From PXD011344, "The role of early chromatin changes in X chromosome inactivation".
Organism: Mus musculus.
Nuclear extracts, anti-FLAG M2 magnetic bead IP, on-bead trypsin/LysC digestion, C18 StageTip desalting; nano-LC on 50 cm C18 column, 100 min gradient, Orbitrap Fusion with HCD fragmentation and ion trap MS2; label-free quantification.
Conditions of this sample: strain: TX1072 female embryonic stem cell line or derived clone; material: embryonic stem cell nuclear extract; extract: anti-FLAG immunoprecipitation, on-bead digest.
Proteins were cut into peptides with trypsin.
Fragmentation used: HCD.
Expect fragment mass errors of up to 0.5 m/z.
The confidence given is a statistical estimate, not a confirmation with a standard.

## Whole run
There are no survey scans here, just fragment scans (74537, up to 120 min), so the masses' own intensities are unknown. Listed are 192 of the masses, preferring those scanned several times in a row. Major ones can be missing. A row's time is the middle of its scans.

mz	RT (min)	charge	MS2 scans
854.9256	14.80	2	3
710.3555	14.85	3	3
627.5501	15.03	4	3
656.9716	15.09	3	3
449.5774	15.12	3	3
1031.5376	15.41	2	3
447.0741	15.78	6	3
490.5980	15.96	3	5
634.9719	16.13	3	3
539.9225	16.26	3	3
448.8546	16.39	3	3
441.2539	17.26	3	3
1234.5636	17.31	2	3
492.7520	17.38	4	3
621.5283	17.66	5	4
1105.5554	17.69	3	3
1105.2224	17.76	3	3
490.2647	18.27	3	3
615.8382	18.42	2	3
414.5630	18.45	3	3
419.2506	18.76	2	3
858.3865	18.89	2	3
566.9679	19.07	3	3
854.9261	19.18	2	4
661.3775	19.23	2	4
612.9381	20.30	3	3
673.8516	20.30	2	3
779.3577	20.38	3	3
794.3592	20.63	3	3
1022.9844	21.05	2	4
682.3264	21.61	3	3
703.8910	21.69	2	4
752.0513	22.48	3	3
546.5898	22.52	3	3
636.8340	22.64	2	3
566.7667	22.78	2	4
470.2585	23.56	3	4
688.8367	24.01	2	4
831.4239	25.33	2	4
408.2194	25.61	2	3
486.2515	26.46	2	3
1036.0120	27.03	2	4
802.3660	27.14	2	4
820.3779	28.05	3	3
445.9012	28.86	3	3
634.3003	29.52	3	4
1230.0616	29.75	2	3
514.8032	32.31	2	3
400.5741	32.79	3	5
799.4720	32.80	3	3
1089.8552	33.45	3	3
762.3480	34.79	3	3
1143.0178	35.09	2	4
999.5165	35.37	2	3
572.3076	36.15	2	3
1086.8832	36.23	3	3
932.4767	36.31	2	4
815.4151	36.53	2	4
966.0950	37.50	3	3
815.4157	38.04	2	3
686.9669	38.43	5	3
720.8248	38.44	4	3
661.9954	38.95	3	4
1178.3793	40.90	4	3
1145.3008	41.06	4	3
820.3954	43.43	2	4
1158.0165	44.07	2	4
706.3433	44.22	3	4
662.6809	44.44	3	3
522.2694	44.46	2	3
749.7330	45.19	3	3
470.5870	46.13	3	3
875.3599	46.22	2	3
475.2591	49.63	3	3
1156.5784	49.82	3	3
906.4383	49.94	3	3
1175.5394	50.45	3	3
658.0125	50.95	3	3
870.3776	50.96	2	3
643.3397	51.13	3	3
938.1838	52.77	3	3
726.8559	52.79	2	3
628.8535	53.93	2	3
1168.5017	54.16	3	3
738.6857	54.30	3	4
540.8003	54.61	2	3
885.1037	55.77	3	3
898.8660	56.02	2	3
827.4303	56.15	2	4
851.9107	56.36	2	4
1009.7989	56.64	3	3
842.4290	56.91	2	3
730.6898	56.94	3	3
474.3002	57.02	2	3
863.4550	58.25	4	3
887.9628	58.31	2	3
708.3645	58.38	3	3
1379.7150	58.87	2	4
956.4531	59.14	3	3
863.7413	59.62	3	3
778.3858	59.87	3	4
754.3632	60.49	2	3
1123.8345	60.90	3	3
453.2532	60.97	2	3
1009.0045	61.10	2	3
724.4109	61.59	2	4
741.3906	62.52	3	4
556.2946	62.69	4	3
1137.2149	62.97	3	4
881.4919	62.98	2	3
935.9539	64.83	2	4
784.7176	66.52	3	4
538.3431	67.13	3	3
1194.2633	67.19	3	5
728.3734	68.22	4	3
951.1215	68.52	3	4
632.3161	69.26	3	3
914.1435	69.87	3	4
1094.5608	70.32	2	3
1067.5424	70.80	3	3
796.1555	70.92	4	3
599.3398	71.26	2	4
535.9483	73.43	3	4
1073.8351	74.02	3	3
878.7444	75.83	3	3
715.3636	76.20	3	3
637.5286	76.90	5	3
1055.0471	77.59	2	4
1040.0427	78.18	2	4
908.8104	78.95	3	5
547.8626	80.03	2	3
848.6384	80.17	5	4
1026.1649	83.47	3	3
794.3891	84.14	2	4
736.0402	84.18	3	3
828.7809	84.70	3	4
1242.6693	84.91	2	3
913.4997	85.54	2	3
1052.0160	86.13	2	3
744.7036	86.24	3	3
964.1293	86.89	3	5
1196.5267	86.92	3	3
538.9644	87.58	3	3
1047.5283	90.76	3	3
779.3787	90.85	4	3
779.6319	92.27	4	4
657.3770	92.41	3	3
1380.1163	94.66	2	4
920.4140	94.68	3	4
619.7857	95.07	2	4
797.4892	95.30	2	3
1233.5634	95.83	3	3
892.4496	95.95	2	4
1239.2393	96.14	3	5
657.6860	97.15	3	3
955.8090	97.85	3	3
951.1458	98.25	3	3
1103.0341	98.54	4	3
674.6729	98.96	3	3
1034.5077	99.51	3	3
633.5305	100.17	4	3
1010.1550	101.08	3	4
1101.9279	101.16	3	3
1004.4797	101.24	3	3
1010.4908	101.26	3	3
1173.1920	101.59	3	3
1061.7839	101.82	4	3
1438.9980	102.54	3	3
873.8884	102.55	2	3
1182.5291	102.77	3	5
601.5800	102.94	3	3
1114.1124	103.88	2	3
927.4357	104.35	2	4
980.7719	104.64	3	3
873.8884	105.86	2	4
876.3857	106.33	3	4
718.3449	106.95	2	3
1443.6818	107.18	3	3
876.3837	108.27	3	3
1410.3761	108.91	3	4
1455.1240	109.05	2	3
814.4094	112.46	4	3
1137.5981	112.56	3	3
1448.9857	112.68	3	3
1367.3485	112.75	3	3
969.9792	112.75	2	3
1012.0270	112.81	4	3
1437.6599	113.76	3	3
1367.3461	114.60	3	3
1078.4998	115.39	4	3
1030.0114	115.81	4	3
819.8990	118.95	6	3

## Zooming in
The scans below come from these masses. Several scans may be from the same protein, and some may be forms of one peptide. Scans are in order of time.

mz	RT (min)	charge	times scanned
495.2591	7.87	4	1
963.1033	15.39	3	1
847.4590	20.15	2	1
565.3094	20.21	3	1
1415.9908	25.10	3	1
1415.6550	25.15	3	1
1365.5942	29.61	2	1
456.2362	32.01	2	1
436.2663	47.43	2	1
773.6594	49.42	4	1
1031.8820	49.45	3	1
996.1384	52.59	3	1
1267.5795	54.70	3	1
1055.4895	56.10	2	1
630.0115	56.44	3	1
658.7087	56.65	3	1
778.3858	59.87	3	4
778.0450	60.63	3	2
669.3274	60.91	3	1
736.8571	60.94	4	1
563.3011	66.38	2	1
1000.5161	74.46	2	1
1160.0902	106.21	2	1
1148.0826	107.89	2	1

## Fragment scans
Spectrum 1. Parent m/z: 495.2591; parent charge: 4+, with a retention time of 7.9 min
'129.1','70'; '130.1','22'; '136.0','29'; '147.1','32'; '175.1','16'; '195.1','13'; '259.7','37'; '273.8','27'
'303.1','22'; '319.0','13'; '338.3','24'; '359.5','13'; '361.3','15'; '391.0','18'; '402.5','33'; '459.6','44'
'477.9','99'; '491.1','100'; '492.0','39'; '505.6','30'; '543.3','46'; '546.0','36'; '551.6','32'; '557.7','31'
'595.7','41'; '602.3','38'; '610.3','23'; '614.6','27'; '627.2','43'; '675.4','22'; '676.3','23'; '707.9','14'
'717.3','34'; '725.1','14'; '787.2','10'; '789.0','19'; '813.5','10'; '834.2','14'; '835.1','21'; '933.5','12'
Fragment ions: y1 +K at 147.1, y8 at 933.5, y12++ at 717.3, y15+++ +LTH at 595.7, y16+++ +G at 614.6, b2 +HG at 195.1, b5++ +LTH at 273.8, b6 +E at 675.4, b6++ at 338.3, b7++ +E at 402.5, b8++ +L at 459.6, b13+++ at 505.6, b15++ +PG at 835.1, y1-H2O at 129.1, y12-H2O++ at 707.9, b4-H2O at 391.0, y14+++ or b10-H2O++ at 557.7, Y immonium at 136.0
Best candidate: HGLTHEELKSPREPGYK
Estimated confidence: 99%
Protein: Thyroid hormone receptor-associated protein 3 (Thrap3, Q569Z6)

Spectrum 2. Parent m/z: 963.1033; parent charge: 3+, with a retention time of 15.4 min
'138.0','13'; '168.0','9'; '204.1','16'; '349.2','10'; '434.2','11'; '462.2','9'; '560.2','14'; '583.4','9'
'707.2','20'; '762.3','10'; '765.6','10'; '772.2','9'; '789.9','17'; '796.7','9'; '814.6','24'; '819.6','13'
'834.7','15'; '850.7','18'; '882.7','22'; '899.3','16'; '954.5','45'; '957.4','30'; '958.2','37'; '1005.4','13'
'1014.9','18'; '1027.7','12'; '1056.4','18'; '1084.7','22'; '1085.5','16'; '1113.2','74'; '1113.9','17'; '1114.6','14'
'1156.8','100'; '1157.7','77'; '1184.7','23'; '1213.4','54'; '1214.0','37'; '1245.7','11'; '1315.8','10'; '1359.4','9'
Fragment ions: y12 at 1005.4, y21++ at 819.6, y26++ at 1027.7, y28++ +GG at 1084.7, y29++ +G at 1113.2, y30++ +S at 1156.8, y31++ +L at 1213.4, b5 at 462.2, y9-H2O at 772.2, a5 at 434.2, y27++ or b13-H2O at 1056.4
Best candidate: IGSGFLSGGGGPSSSGGSGSGGSSGSASGGSGGGRR with an M+1 precursor
Estimated confidence: 90%
Protein: Zinc finger protein 281 (Znf281, Q99LI5)

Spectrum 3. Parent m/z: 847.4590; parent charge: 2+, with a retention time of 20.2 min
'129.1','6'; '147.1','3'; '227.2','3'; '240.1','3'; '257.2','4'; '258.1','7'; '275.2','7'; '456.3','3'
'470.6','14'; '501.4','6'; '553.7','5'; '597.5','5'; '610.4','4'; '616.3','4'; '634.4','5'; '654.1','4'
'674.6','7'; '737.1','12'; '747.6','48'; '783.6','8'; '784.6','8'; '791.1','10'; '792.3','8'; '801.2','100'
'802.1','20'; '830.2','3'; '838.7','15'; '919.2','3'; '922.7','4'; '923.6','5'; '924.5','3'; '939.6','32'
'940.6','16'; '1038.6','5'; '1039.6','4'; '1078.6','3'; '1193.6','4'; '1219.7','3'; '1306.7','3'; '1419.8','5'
Fragment ions: y1 +K at 147.1, y2 +Q at 275.2, y4 +LI at 501.4, y5 +D at 616.3, y8 +HAV at 923.6, y9 +D at 1038.6, y11++ +TK at 634.4, y13++ +PE at 747.6, y14++ +S at 791.1, b10 at 1078.6, b11 +D at 1193.6, b11++ at 597.5, b12 +L at 1306.7, b13 +I at 1419.8, y1-H2O at 129.1, y2-H2O at 257.2, y2-NH3 at 258.1, parent-H2O++ at 838.7, y8 13C at 924.5, y9 13C at 1039.6
Best candidate: LSPETKDHAVDLIQK
Estimated confidence: 99%
Protein: Complement C4-B (C4b, P01029)

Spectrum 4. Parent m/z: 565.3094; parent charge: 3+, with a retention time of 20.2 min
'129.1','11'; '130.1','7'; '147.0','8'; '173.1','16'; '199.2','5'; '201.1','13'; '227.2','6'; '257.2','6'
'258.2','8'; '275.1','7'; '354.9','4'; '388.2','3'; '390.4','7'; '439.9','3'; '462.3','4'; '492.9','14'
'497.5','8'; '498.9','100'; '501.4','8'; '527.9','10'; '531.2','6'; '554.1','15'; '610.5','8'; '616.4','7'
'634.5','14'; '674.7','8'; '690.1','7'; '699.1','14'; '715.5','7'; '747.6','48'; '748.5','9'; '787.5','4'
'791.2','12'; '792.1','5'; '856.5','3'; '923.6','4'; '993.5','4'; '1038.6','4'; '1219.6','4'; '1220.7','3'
The same neutral mass as scan 3, at another charge and at about the same time. The peaks in common include scan 3's y2, y4, y5, y8, y9, y11++, y13++ and y14++.
Fragment ions: y1 +K at 147.0, y2 +Q at 275.1, y3 +I at 388.2, y4 +L at 501.4, y5 +D at 616.4, y6 +V at 715.5, y8 +HA at 923.6, y8++ at 462.3, y9 +D at 1038.6, y11++ +TK at 634.5, y12++ +E at 699.1, y13++ +P at 747.6, y13+++ at 498.9, y14++ +S at 791.2, y14+++ at 527.9, b2 +LS at 201.1, y1-H2O at 129.1, y2-H2O at 257.2, y2-NH3 at 258.2, y12-H2O++ at 690.1, a2 at 173.1
Best candidate: LSPETKDHAVDLIQK
Estimated confidence: 99%
Protein: Complement C4-B (C4b, P01029)

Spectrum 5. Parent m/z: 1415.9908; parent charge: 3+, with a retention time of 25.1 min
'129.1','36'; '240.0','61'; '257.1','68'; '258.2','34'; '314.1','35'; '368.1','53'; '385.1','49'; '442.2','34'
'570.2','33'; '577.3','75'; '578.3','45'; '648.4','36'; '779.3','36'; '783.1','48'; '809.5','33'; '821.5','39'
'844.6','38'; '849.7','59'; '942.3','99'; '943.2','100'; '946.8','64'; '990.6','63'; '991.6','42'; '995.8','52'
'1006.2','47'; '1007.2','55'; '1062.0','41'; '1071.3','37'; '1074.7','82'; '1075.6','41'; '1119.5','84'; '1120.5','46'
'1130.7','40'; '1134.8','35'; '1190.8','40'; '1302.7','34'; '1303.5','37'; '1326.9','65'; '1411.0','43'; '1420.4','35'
Fragment ions: y6 at 577.3, y7 +A at 648.4, y8 +M at 779.3, y19++ at 1006.2, b3 +GQQ at 314.1, b4 +Q at 442.2, b5 +Q at 570.2, b22++ at 1303.5, y1-H2O at 129.1, y2-H2O at 257.1, y9 or y18++ at 942.3
Best candidate: GQQQQQQQQQQQQQQQQQQGQGPLSHTYYMAGGTSQK with an M+1 precursor
Estimated confidence: 70%
Runners-up: another sequence or form (prob. 30%)
Protein: Angiomotin-like protein 1 (Amotl1, Q9D4H4), if the peptide is right

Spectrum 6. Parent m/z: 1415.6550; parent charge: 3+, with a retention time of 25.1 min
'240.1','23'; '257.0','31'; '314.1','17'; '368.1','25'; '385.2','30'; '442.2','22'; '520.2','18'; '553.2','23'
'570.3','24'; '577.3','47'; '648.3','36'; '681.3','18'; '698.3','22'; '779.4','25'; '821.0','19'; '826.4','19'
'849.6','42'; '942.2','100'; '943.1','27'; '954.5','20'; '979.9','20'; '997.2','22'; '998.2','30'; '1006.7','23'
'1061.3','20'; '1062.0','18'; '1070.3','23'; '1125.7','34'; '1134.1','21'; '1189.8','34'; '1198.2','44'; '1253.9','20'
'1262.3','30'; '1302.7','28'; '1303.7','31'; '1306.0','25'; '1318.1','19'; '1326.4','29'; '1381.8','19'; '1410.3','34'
Fragment ions: y5 at 520.2, y6 +G at 577.3, y7 +A at 648.3, y8 +M at 779.4, y15++ at 821.0, y16++ +G at 849.6, y18++ +GQ at 942.2, y20++ +QQ at 1070.3, y21++ +Q at 1134.1, y22++ +Q at 1198.2, y23++ +Q at 1262.3, y24++ +Q at 1326.4, b3 +GQQ at 314.1, b4 +Q at 442.2, b5 +Q at 570.3, b6 +Q at 698.3, b7 +Q at 826.4, b8 +Q at 954.5, y19-H2O++ at 997.2, b6-NH3 at 681.3, b5-NH3 or y10++ at 553.2
Best candidate: GQQQQQQQQQQQQQQQQQQGQGPLSHTYYMAGGTSQK
Estimated confidence: 99%
Protein: Angiomotin-like protein 1 (Amotl1, Q9D4H4)

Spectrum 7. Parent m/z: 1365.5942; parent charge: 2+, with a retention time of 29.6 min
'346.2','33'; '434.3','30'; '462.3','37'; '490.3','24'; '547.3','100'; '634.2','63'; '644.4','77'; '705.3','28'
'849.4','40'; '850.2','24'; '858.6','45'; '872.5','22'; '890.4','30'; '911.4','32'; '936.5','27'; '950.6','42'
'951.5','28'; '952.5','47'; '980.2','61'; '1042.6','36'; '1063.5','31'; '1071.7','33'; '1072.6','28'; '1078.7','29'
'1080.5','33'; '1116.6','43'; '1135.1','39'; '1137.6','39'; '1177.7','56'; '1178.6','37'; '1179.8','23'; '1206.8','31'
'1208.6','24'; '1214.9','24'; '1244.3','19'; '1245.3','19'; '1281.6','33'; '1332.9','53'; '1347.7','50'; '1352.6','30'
Fragment ions: y4 at 346.2, y6 +GS at 490.3, y7 +G at 547.3, y8 +S at 634.2, y9 +A at 705.3, y11 +GS at 849.4, y12 +S at 936.5, y14 +GS at 1080.5, y15 +G at 1137.6, y17 +GS at 1281.6, y29++ at 1078.7, y30++ +L at 1135.1, y31++ +F at 1208.6, b5 at 462.3, b11 at 890.4, b7-H2O at 644.4, b11-H2O or y23++ at 872.5
Best candidate: IGSGFLSGGGGPSSSGGSGSGGSSGSASGGSGGGR
Estimated confidence: 90%
Protein: Zinc finger protein 281 (Znf281, Q99LI5)

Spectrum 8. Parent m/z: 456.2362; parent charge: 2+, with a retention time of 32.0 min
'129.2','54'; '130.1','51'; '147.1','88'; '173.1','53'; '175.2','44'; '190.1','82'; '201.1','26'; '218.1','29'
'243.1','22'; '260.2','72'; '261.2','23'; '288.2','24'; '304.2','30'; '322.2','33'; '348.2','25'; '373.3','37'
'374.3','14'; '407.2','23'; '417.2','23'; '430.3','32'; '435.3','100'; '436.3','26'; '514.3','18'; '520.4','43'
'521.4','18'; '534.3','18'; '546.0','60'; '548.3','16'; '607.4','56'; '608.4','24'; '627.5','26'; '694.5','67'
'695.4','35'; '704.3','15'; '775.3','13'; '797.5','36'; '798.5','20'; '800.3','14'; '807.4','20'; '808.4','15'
Fragment ions: y1 +K at 147.1, y2 +I at 260.2, y3 +L at 373.3, y4 +F at 520.4, y5 +S at 607.4, y5++ at 304.2, y6 +S at 694.5, y6++ at 348.2, y7 +C at 797.5, b2 +NC at 218.1, y1-H2O at 129.2, y2-NH3 at 243.1, b2-NH3 at 201.1, b3-NH3 at 288.2, a2 at 190.1, y4 13C at 521.4, y5 13C at 608.4, y6 13C at 695.4, y7 13C at 798.5
Best candidate: NCSSFLIK
Estimated confidence: 99%
Protein: Large ribosomal subunit protein eL28 (Rpl28, P41105)

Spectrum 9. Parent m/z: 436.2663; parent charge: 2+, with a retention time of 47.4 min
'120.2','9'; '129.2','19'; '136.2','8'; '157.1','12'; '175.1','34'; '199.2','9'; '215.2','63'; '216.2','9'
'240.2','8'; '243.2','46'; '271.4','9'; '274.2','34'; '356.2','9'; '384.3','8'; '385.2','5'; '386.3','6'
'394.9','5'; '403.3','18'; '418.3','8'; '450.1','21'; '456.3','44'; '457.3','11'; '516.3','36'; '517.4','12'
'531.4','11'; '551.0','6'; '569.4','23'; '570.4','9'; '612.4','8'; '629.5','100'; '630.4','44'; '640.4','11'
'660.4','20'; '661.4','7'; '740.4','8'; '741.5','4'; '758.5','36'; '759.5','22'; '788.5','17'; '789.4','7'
Fragment ions: y3 +QKK at 403.3, y4 +I at 516.3, y5 +L at 629.5, y6 +E at 758.5, b2 +[+42.0106]-AE at 243.2, b3 +L at 356.2, y1-H2O at 129.2, y3-NH3 at 386.3, y5-NH3 at 612.4, y6-H2O at 740.4, a2 at 215.2, a5 at 569.4, y4 13C at 517.4, y5 13C at 630.4, y6 13C at 759.5
Best candidate: [+42.0106]-AELIQKK
Estimated confidence: 40%
Runners-up: [+42.0106]-AEILQKK (prob. 40%); another sequence or form (prob. 20%)
The I/L forms fit the peaks equally well.
Protein: Poly(A) polymerase gamma (Papolg, Q6PCL9) (or a close relative), if the peptide is right

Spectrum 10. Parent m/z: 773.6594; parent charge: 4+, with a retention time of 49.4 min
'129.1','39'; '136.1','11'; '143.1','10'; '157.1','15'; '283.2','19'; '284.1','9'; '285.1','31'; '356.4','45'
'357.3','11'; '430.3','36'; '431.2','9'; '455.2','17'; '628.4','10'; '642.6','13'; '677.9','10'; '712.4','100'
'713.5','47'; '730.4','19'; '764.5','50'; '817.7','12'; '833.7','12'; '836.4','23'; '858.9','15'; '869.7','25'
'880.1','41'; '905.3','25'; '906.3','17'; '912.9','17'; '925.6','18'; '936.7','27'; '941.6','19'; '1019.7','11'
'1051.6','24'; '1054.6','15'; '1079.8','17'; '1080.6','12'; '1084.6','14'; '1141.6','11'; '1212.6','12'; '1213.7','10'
Fragment ions: y3 +PWK at 430.3, y6 +PGK at 712.4, y8 +NV at 925.6, y9 +E at 1054.6, y11 +SA at 1212.6, y12++ +A at 642.6, y13++ +A at 677.9, y22++ at 1079.8, y25+++ +GYK at 836.4, y26+++ +M at 880.1, y27+++ +V at 912.9, y28+++ +A at 936.7, b2 +GV at 157.1, b3 +Q at 285.1, b3++ at 143.1, b4 +A at 356.4, b5 +V at 455.2, b18++ at 869.7, b22++ at 1019.7, a2 or y1-H2O at 129.1, b19++ or y18++ at 905.3, Y immonium at 136.1, b4 13C at 357.3, y3 13C at 431.2, y6 13C at 713.5, y11 13C at 1213.7
Best candidate: GVQAVMGYKPGHGLVTAAAASAENVPGKPWK
Estimated confidence: 90%
Protein: Large subunit GTPase 1 homolog (Lsg1, Q3UM18)

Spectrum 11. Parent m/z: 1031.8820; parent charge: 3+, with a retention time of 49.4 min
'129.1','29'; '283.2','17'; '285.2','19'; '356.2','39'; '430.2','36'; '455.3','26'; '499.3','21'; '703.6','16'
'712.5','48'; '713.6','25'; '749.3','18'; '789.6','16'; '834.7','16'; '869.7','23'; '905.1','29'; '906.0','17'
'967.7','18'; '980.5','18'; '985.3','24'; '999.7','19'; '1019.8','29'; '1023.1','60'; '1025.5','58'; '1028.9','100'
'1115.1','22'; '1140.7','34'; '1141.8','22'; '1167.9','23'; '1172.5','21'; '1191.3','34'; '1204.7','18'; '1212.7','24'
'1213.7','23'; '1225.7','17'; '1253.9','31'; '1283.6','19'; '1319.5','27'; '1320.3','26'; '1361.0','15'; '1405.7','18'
Fragment ions: y3 +PWK at 430.2, y6 +PGK at 712.5, y11 at 1212.7, y12 +A at 1283.6, y15++ +AAA at 749.3, y25++ at 1253.9, y26++ +M at 1319.5, b3 +GVQ at 285.2, b4 +A at 356.2, b5 +V at 455.3, b15+++ at 499.3, b18++ +TAA at 869.7, b19++ +A at 905.1, b22++ +ASA at 1019.8, b16-H2O++ at 789.6, a2 or y1-H2O at 129.1, parent-H2O+++ at 1025.5, y6 13C at 713.6
Best candidate: GVQAVMGYKPGHGLVTAAAASAENVPGKPWK with an M+2 precursor
Estimated confidence: 85%
Runners-up: another sequence or form (prob. 15%)
Protein: Large subunit GTPase 1 homolog (Lsg1, Q3UM18)

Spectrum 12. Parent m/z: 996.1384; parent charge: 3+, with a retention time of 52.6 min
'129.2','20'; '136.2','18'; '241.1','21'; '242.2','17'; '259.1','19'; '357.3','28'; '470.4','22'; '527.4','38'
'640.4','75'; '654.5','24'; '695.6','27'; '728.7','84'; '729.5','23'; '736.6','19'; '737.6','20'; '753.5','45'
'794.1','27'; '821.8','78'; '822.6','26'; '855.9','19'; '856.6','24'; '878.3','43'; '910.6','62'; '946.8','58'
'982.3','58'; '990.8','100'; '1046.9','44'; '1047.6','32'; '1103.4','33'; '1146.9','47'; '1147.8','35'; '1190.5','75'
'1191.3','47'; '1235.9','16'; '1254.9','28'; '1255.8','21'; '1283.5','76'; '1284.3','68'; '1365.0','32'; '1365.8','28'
Fragment ions: y12++ at 728.7, y13++ +W at 821.8, y15++ +HI at 946.8, y16++ +A at 982.3, y17++ +E at 1046.9, y18++ +L at 1103.4, y19++ +S at 1146.9, y20++ +S at 1190.5, y20+++ at 794.1, y21++ +E at 1254.9, y22++ +G at 1283.5, y22+++ at 855.9, y23++ +Y at 1365.0, b3 +NGS at 259.1, b22++ at 1235.9, b3-H2O at 241.1, y14++ or b9-NH3 at 878.3, Y immonium at 136.2
Best candidate: NGSYGESSLEAHIWPEEEEVVQANRR
Estimated confidence: 99%
Protein: Angiomotin-like protein 1 (Amotl1, Q9D4H4)

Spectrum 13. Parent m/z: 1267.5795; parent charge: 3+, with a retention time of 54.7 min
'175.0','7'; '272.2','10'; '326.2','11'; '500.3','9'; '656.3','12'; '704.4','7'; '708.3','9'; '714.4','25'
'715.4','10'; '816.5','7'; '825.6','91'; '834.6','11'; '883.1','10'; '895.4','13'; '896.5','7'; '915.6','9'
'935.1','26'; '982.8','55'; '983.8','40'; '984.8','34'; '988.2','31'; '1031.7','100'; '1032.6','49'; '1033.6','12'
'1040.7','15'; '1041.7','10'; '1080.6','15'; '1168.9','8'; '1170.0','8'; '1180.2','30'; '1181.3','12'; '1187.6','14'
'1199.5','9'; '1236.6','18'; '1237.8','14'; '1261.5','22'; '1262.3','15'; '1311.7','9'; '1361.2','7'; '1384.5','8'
Fragment ions: y7 at 708.3, y15++ at 825.6, y16++ +D at 883.1, y18++ +PL at 988.2, y19++ +S at 1031.7, b6 at 656.3, b12 at 1236.6, b16++ at 834.6, y15-H2O++ at 816.5, y10 or b10 at 1080.6, parent-H2O+++ at 1261.5, b12 13C at 1237.8
Best candidate: RGDVLDYSSSGVSTNEASPLDPITEEDEKSDQSGSK with an M+1 precursor
Estimated confidence: 70%
Runners-up: RGDVLDYSSSGVSTN[+0.9840]EASPLDPITEEDEKSDQSGSK (prob. 10%); another sequence or form (prob. 20%)
A deamidated peptide is hard to tell from a heavier isotope of the unmodified one.
Protein: Kinase D-interacting substrate of 220 kDa (Kidins220, E9Q9B7), if the peptide is right

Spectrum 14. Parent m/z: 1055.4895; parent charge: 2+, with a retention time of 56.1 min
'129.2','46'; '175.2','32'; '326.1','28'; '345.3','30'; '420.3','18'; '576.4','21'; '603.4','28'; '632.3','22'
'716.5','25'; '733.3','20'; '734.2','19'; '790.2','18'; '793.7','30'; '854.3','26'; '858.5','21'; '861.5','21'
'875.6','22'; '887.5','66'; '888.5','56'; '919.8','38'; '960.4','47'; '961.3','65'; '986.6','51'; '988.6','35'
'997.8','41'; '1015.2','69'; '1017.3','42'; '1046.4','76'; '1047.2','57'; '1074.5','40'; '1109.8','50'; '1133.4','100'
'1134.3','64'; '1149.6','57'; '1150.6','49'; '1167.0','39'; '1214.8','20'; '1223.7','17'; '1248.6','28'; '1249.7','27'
Fragment ions: y6 at 603.4, y7 +L at 716.5, y9 +GN at 887.5, y10 +V at 986.6, y11 +Y at 1149.6, y12 +V at 1248.6, y16++ at 854.3, b9 at 961.3, b11 +YV at 1223.7, y1-H2O at 129.2, a2 at 175.2, parent-H2O++ at 1046.4, y11 13C at 1150.6, y12 13C at 1249.7
Best candidate: DSCPLDCKVYVGNLGNNGNK
Estimated confidence: 90%
Protein: Serine/arginine-rich splicing factor 3 (Srsf3, P84104)

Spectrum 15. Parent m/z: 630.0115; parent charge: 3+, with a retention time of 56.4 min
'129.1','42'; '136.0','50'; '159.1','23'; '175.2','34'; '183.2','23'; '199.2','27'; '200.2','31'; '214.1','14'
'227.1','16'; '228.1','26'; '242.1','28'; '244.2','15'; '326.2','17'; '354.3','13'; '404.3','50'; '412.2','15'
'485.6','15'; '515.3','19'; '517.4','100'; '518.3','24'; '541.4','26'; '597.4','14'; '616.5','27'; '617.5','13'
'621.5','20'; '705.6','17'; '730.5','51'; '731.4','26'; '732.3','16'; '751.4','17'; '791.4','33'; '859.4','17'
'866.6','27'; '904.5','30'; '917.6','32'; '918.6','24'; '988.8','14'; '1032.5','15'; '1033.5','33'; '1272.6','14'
Fragment ions: y1 +R at 175.2, y3 +TQ at 404.3, y4 +I at 517.4, y5 +V at 616.5, y6 +N at 730.5, y7 +E at 859.4, b2 +AK at 200.2, b4 +LV at 412.2, b5 +E at 541.4, b7 +PL at 751.4, b8 +D at 866.6, b9++ +Y at 515.3, b11 +EN at 1272.6, b2-NH3 at 183.2, Y immonium at 136.0, y4 13C at 518.3, y5 13C at 617.5, y6 13C at 731.4
Best candidate: AKLVEPLDYENVITQR
Estimated confidence: 99%
Protein: Dedicator of cytokinesis protein 11 (Dock11, A2AF47)

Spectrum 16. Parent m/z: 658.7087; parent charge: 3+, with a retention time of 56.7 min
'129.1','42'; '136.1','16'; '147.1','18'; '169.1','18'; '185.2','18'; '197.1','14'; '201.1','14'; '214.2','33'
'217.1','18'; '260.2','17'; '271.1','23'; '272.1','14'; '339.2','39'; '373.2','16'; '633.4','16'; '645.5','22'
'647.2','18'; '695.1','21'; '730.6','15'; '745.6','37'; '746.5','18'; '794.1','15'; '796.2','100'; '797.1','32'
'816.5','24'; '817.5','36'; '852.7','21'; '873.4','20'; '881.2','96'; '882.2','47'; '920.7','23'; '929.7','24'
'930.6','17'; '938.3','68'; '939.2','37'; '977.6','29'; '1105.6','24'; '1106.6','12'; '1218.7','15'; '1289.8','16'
Fragment ions: y1 +K at 147.1, y2 +L at 260.2, y3 +L at 373.2, y9 at 977.6, y10 +K at 1105.6, y11 +L at 1218.7, y12 +A at 1289.8, y12++ at 645.5, y13++ +V at 695.1, y14++ +T at 745.6, y15++ +T at 796.2, y16++ +L at 852.7, y17++ +G at 881.2, y18++ +N at 938.3, b2 +VN at 214.2, b3 +G at 271.1, b3++ at 136.1, y1-H2O at 129.1, b2-NH3 at 197.1, y10 13C at 1106.6
Best candidate: VNGLTTVALKDTSTEALLK
Estimated confidence: 99%
Protein: Transcriptional repressor p66 alpha (Gatad2a, Q8CHY6)

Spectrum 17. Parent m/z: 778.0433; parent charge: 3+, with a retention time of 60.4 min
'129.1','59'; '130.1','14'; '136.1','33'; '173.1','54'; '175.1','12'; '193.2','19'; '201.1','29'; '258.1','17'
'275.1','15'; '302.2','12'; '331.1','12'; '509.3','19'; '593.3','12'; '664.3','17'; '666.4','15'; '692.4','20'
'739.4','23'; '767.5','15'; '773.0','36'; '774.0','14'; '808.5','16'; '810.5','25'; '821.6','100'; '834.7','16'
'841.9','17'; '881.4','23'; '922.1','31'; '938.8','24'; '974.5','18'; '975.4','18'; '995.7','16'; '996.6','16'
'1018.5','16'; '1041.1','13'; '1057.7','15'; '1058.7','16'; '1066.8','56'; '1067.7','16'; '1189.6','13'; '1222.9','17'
Fragment ions: y2 +QK at 275.1, y4 +SF at 509.3, y6 +TE at 739.4, y7 +A at 810.5, y8 +A at 881.4, y9 +D at 996.6, y16++ at 938.8, y18+++ +QA at 692.4, y19++ +G at 1066.8, b2 +SL at 201.1, b3 +G at 258.1, b9 at 1018.5, b11 +GN at 1189.6, y1-H2O at 129.1, a2 at 173.1, Y immonium at 136.1
Best candidate: SLGQAYRELGNFDAATESFQK
Estimated confidence: 99%
Protein: Tetratricopeptide repeat domain 13 (Ttc13, A0A1L1SSC7)

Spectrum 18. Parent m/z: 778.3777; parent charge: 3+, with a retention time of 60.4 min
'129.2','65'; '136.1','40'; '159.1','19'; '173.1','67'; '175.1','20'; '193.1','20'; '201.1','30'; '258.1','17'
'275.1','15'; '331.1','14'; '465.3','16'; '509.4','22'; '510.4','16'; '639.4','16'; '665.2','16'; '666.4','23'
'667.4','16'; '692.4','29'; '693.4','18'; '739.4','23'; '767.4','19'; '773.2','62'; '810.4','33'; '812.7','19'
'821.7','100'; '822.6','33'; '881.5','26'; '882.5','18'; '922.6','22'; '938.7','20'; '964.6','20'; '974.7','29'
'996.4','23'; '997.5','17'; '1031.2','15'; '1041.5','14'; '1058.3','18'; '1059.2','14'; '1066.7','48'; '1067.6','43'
Fragment ions: y2 +QK at 275.1, y4 +SF at 509.4, y6 +TE at 739.4, y7 +A at 810.4, y8 +A at 881.5, y9 +D at 996.4, y16++ at 938.7, y18+++ +QA at 692.4, y19++ +G at 1066.7, b2 +SL at 201.1, b3 +G at 258.1, y1-H2O at 129.2, a2 at 173.1, Y immonium at 136.1, y8 13C at 882.5, y9 13C at 997.5
Best candidate: SLGQAYRELGNFDAATESFQK with an M+1 precursor
Estimated confidence: 65%
Runners-up: SLGQAYRELGN[+0.9840]FDAATESFQK (prob. 15%); another sequence or form (prob. 20%)
A deamidated peptide is hard to tell from a heavier isotope of the unmodified one.
Protein: Tetratricopeptide repeat domain 13 (Ttc13, A0A1L1SSC7), if the peptide is right

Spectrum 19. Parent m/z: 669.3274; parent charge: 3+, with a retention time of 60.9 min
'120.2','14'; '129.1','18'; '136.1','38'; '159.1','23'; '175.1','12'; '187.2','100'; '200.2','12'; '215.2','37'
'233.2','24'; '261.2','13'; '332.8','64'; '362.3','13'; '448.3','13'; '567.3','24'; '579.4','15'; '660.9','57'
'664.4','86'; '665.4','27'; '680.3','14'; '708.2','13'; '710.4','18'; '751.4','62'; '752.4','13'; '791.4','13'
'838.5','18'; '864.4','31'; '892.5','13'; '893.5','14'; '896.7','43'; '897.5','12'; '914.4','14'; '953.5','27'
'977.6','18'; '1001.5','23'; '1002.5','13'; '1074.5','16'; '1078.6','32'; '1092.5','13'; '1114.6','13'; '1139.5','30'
Fragment ions: y1 +R at 175.1, y5 at 567.3, y6 +P at 664.4, y6++ at 332.8, y7 +S at 751.4, y8 +Y at 914.4, y9 +S at 1001.5, y10 +L at 1114.6, y12++ +HY at 708.2, y15++ +FTE at 896.7, y16++ +L at 953.5, b2 +TL at 215.2, b3 +F at 362.3, b7 at 892.5, b9 +LS at 1092.5, b9-H2O at 1074.5, a2 at 187.2, a7 at 864.4, F immonium at 120.2, Y immonium at 136.1, y6 13C at 665.4, y7 13C at 752.4, y9 13C at 1002.5
Best candidate: TLFTEHYLSYSPGSFTR
Estimated confidence: 99%
Protein: Protein FAM83D (Fam83d, Q9D7I8)

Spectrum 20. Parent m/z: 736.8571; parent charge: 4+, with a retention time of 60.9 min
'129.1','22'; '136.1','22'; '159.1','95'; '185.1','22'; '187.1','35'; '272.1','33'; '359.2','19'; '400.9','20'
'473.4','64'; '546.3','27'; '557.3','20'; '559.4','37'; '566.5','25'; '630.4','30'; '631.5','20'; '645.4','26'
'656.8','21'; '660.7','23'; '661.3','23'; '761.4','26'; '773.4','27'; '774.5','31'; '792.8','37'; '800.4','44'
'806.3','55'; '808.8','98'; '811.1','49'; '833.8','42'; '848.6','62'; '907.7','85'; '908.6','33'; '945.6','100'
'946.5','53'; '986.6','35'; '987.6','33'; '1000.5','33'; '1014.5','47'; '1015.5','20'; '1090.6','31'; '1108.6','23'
Fragment ions: y3 +PSR at 359.2, y5 +SL at 559.4, y6 +A at 630.4, y8 +SM at 848.6, y9 +P at 945.6, y9++ at 473.4, y10++ +W at 566.5, b11 at 1108.6, b16++ at 833.8, b17++ +F at 907.7, b18++ +W at 1000.5, y17-H2O+++ or b7-H2O at 645.4, y9 13C at 946.5
Best candidate: TGSKDSSTQTDKSTELFWPSMASLPSR
Estimated confidence: 99%
Protein: Angiomotin-like protein 1 (Amotl1, Q9D4H4)

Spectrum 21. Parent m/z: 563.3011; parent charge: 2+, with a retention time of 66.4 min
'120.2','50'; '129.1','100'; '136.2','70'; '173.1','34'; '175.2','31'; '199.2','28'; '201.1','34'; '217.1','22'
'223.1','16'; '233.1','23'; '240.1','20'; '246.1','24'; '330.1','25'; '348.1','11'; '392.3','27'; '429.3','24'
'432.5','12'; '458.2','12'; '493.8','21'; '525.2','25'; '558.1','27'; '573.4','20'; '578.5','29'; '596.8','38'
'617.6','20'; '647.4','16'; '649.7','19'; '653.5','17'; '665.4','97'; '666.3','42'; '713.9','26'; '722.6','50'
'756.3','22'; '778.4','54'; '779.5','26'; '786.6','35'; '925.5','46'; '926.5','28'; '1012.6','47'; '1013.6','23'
Fragment ions: y4 at 392.3, y5 +W at 578.5, y6 +S at 665.4, y7 +L at 778.4, y8 +F at 925.5, y9 +S at 1012.6, b2 +LS at 201.1, b3 +F at 348.1, y1-H2O at 129.1, y2-NH3 at 217.1, y6-H2O at 647.4, b3-H2O at 330.1, a2 at 173.1, F immonium at 120.2, y6 13C at 666.3, y7 13C at 779.5, y8 13C at 926.5, y9 13C at 1013.6
Best candidate: LSFLSWGTSK
Estimated confidence: 99%
Protein: Rhophilin-2 (Rhpn2, Q8BWR8)

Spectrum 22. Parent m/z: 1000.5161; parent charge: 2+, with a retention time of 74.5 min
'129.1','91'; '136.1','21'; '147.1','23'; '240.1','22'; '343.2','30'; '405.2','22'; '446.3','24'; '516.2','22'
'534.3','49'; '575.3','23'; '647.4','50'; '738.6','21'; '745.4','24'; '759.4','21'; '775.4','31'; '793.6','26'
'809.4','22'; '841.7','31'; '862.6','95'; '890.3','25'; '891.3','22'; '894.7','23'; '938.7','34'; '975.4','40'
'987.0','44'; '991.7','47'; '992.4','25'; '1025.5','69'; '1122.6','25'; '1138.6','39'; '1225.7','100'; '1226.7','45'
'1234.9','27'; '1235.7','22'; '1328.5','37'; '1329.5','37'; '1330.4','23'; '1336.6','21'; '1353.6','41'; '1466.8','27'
Fragment ions: y1 +K at 147.1, y4 +SLV at 446.3, y5 +E at 575.3, y6 +Y at 738.6, y7 +A at 809.4, y9 +SE at 1025.5, y10 +I at 1138.6, y11 +S at 1225.7, y12 +Q at 1353.6, y13 +L at 1466.8, y15++ +KE at 862.6, b3 +FEK at 405.2, b4 +E at 534.3, b5 +L at 647.4, b6 +Q at 775.4, b8 +SI at 975.4, y1-H2O at 129.1, y12-NH3 at 1336.6, b4-H2O at 516.2, parent-H2O++ at 991.7, Y immonium at 136.1, y11 13C at 1226.7
Best candidate: FEKELQSISEAYESLVK
Estimated confidence: 99%
Protein: Angiomotin-like protein 1 (Amotl1, Q9D4H4)

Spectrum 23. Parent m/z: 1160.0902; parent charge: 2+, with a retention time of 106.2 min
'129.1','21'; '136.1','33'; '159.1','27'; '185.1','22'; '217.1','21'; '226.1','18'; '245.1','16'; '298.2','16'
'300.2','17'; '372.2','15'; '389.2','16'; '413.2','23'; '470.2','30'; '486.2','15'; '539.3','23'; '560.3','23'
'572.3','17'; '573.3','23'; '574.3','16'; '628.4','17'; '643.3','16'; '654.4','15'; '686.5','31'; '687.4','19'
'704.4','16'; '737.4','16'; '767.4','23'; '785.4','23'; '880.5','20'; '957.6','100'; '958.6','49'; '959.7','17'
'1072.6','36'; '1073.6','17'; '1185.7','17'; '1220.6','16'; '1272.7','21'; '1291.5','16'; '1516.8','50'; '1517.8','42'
Fragment ions: y9 at 957.6, y10 +D at 1072.6, y11 +L at 1185.7, y12 +S at 1272.7, y14 +PF at 1516.8, b2 +ML at 245.1, b4 +GS at 389.2, b7 +VES at 704.4, y1-H2O at 129.1, y4-NH3 at 486.2, y6-NH3 at 628.4, b4-NH3 at 372.2, b5-H2O at 470.2, b7-H2O at 686.5, b8-H2O at 785.4, a2 at 217.1, W immonium at 159.1, y9 13C at 958.6, y10 13C at 1073.6, y14 13C at 1517.8
Best candidate: MLGSVESVPFSLDPNTAAGWLK
Estimated confidence: 90%
Protein: E3 ubiquitin-protein ligase TRIM35 (Trim35, Q8C006)

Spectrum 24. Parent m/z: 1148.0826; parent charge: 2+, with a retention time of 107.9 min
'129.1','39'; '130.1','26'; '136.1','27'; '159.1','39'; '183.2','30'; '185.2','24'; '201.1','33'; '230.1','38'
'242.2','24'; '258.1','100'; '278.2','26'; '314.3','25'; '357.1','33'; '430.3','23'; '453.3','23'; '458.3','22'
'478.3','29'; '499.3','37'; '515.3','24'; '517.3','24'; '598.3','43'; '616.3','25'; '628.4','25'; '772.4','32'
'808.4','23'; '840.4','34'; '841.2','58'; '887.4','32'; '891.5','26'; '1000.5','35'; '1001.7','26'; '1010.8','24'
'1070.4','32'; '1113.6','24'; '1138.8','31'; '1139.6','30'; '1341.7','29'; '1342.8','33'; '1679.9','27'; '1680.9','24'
Fragment ions: y2 +MK at 278.2, y4 +SL at 478.3, y6 +MY at 772.4, y7 +D at 887.4, y8 +L at 1000.5, y9 +L at 1113.6, y11 +NN at 1341.7, y14 +PIQ at 1679.9, y14++ at 840.4, b2 +WA at 258.1, b3 +V at 357.1, b4 +T at 458.3, b5 +G at 515.3, b6 +T at 616.3, y1-H2O at 129.1, y18-H2O++ at 1010.8, b6-H2O at 598.3, b8-H2O at 808.4, a2 at 230.1, a4 at 430.3, parent-H2O++ at 1138.8, Y immonium at 136.1, y8 13C at 1001.7, y14 13C at 1680.9
Best candidate: WAVTGTPIQNNLLDMYSLMK
Estimated confidence: 99%
Protein: Transcription termination factor 2 (Ttf2, Q5NC05)

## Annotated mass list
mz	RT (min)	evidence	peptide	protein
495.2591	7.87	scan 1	HGLTHEELKSPREPGYK	Thrap3
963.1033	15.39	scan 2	IGSGFLSGGGGPSSSGGSGSGGSSGSASGGSGGGRR with an M+1 precursor	Znf281
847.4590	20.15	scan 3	LSPETKDHAVDLIQK	C4b
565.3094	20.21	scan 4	LSPETKDHAVDLIQK	C4b
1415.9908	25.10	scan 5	GQQQQQQQQQQQQQQQQQQGQGPLSHTYYMAGGTSQK with an M+1 precursor (uncertain)	Amotl1, if the peptide is right
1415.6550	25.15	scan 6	GQQQQQQQQQQQQQQQQQQGQGPLSHTYYMAGGTSQK	Amotl1
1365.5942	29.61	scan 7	IGSGFLSGGGGPSSSGGSGSGGSSGSASGGSGGGR	Znf281
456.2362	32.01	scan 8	NCSSFLIK	Rpl28
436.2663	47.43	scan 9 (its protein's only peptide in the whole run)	[+42.0106]-AELIQKK (only a guess)	Papolg (or a close relative), if the peptide is right (rests on one peptide)
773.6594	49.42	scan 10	GVQAVMGYKPGHGLVTAAAASAENVPGKPWK	Lsg1
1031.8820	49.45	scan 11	GVQAVMGYKPGHGLVTAAAASAENVPGKPWK with an M+2 precursor	Lsg1
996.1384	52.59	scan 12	NGSYGESSLEAHIWPEEEEVVQANRR	Amotl1
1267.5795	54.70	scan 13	RGDVLDYSSSGVSTNEASPLDPITEEDEKSDQSGSK with an M+1 precursor (uncertain)	Kidins220, if the peptide is right
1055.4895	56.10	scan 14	DSCPLDCKVYVGNLGNNGNK	Srsf3
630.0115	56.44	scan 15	AKLVEPLDYENVITQR	Dock11
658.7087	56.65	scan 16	VNGLTTVALKDTSTEALLK	Gatad2a
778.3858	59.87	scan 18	SLGQAYRELGNFDAATESFQK with an M+1 precursor (uncertain)	Ttc13, if the peptide is right
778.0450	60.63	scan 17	SLGQAYRELGNFDAATESFQK	Ttc13
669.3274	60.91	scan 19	TLFTEHYLSYSPGSFTR	Fam83d
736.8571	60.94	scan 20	TGSKDSSTQTDKSTELFWPSMASLPSR	Amotl1
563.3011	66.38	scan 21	LSFLSWGTSK	Rhpn2
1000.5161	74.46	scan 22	FEKELQSISEAYESLVK	Amotl1
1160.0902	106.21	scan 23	MLGSVESVPFSLDPNTAAGWLK	Trim35
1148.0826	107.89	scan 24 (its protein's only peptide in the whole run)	WAVTGTPIQNNLLDMYSLMK	Ttf2 (rests on one peptide)

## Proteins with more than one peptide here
- Scans 2 and 7: 2 peptides of Zinc finger protein 281 (Znf281, Q99LI5). These scans cover residues 3-38 of its 893 residues.
- Scans 6, 12, 20 and 22: 4 peptides of Angiomotin-like protein 1 (Amotl1, Q9D4H4). These scans cover residues 203-239, 483-499, 733-758 and 882-908 of its 968 residues. Scan 5 may belong here too.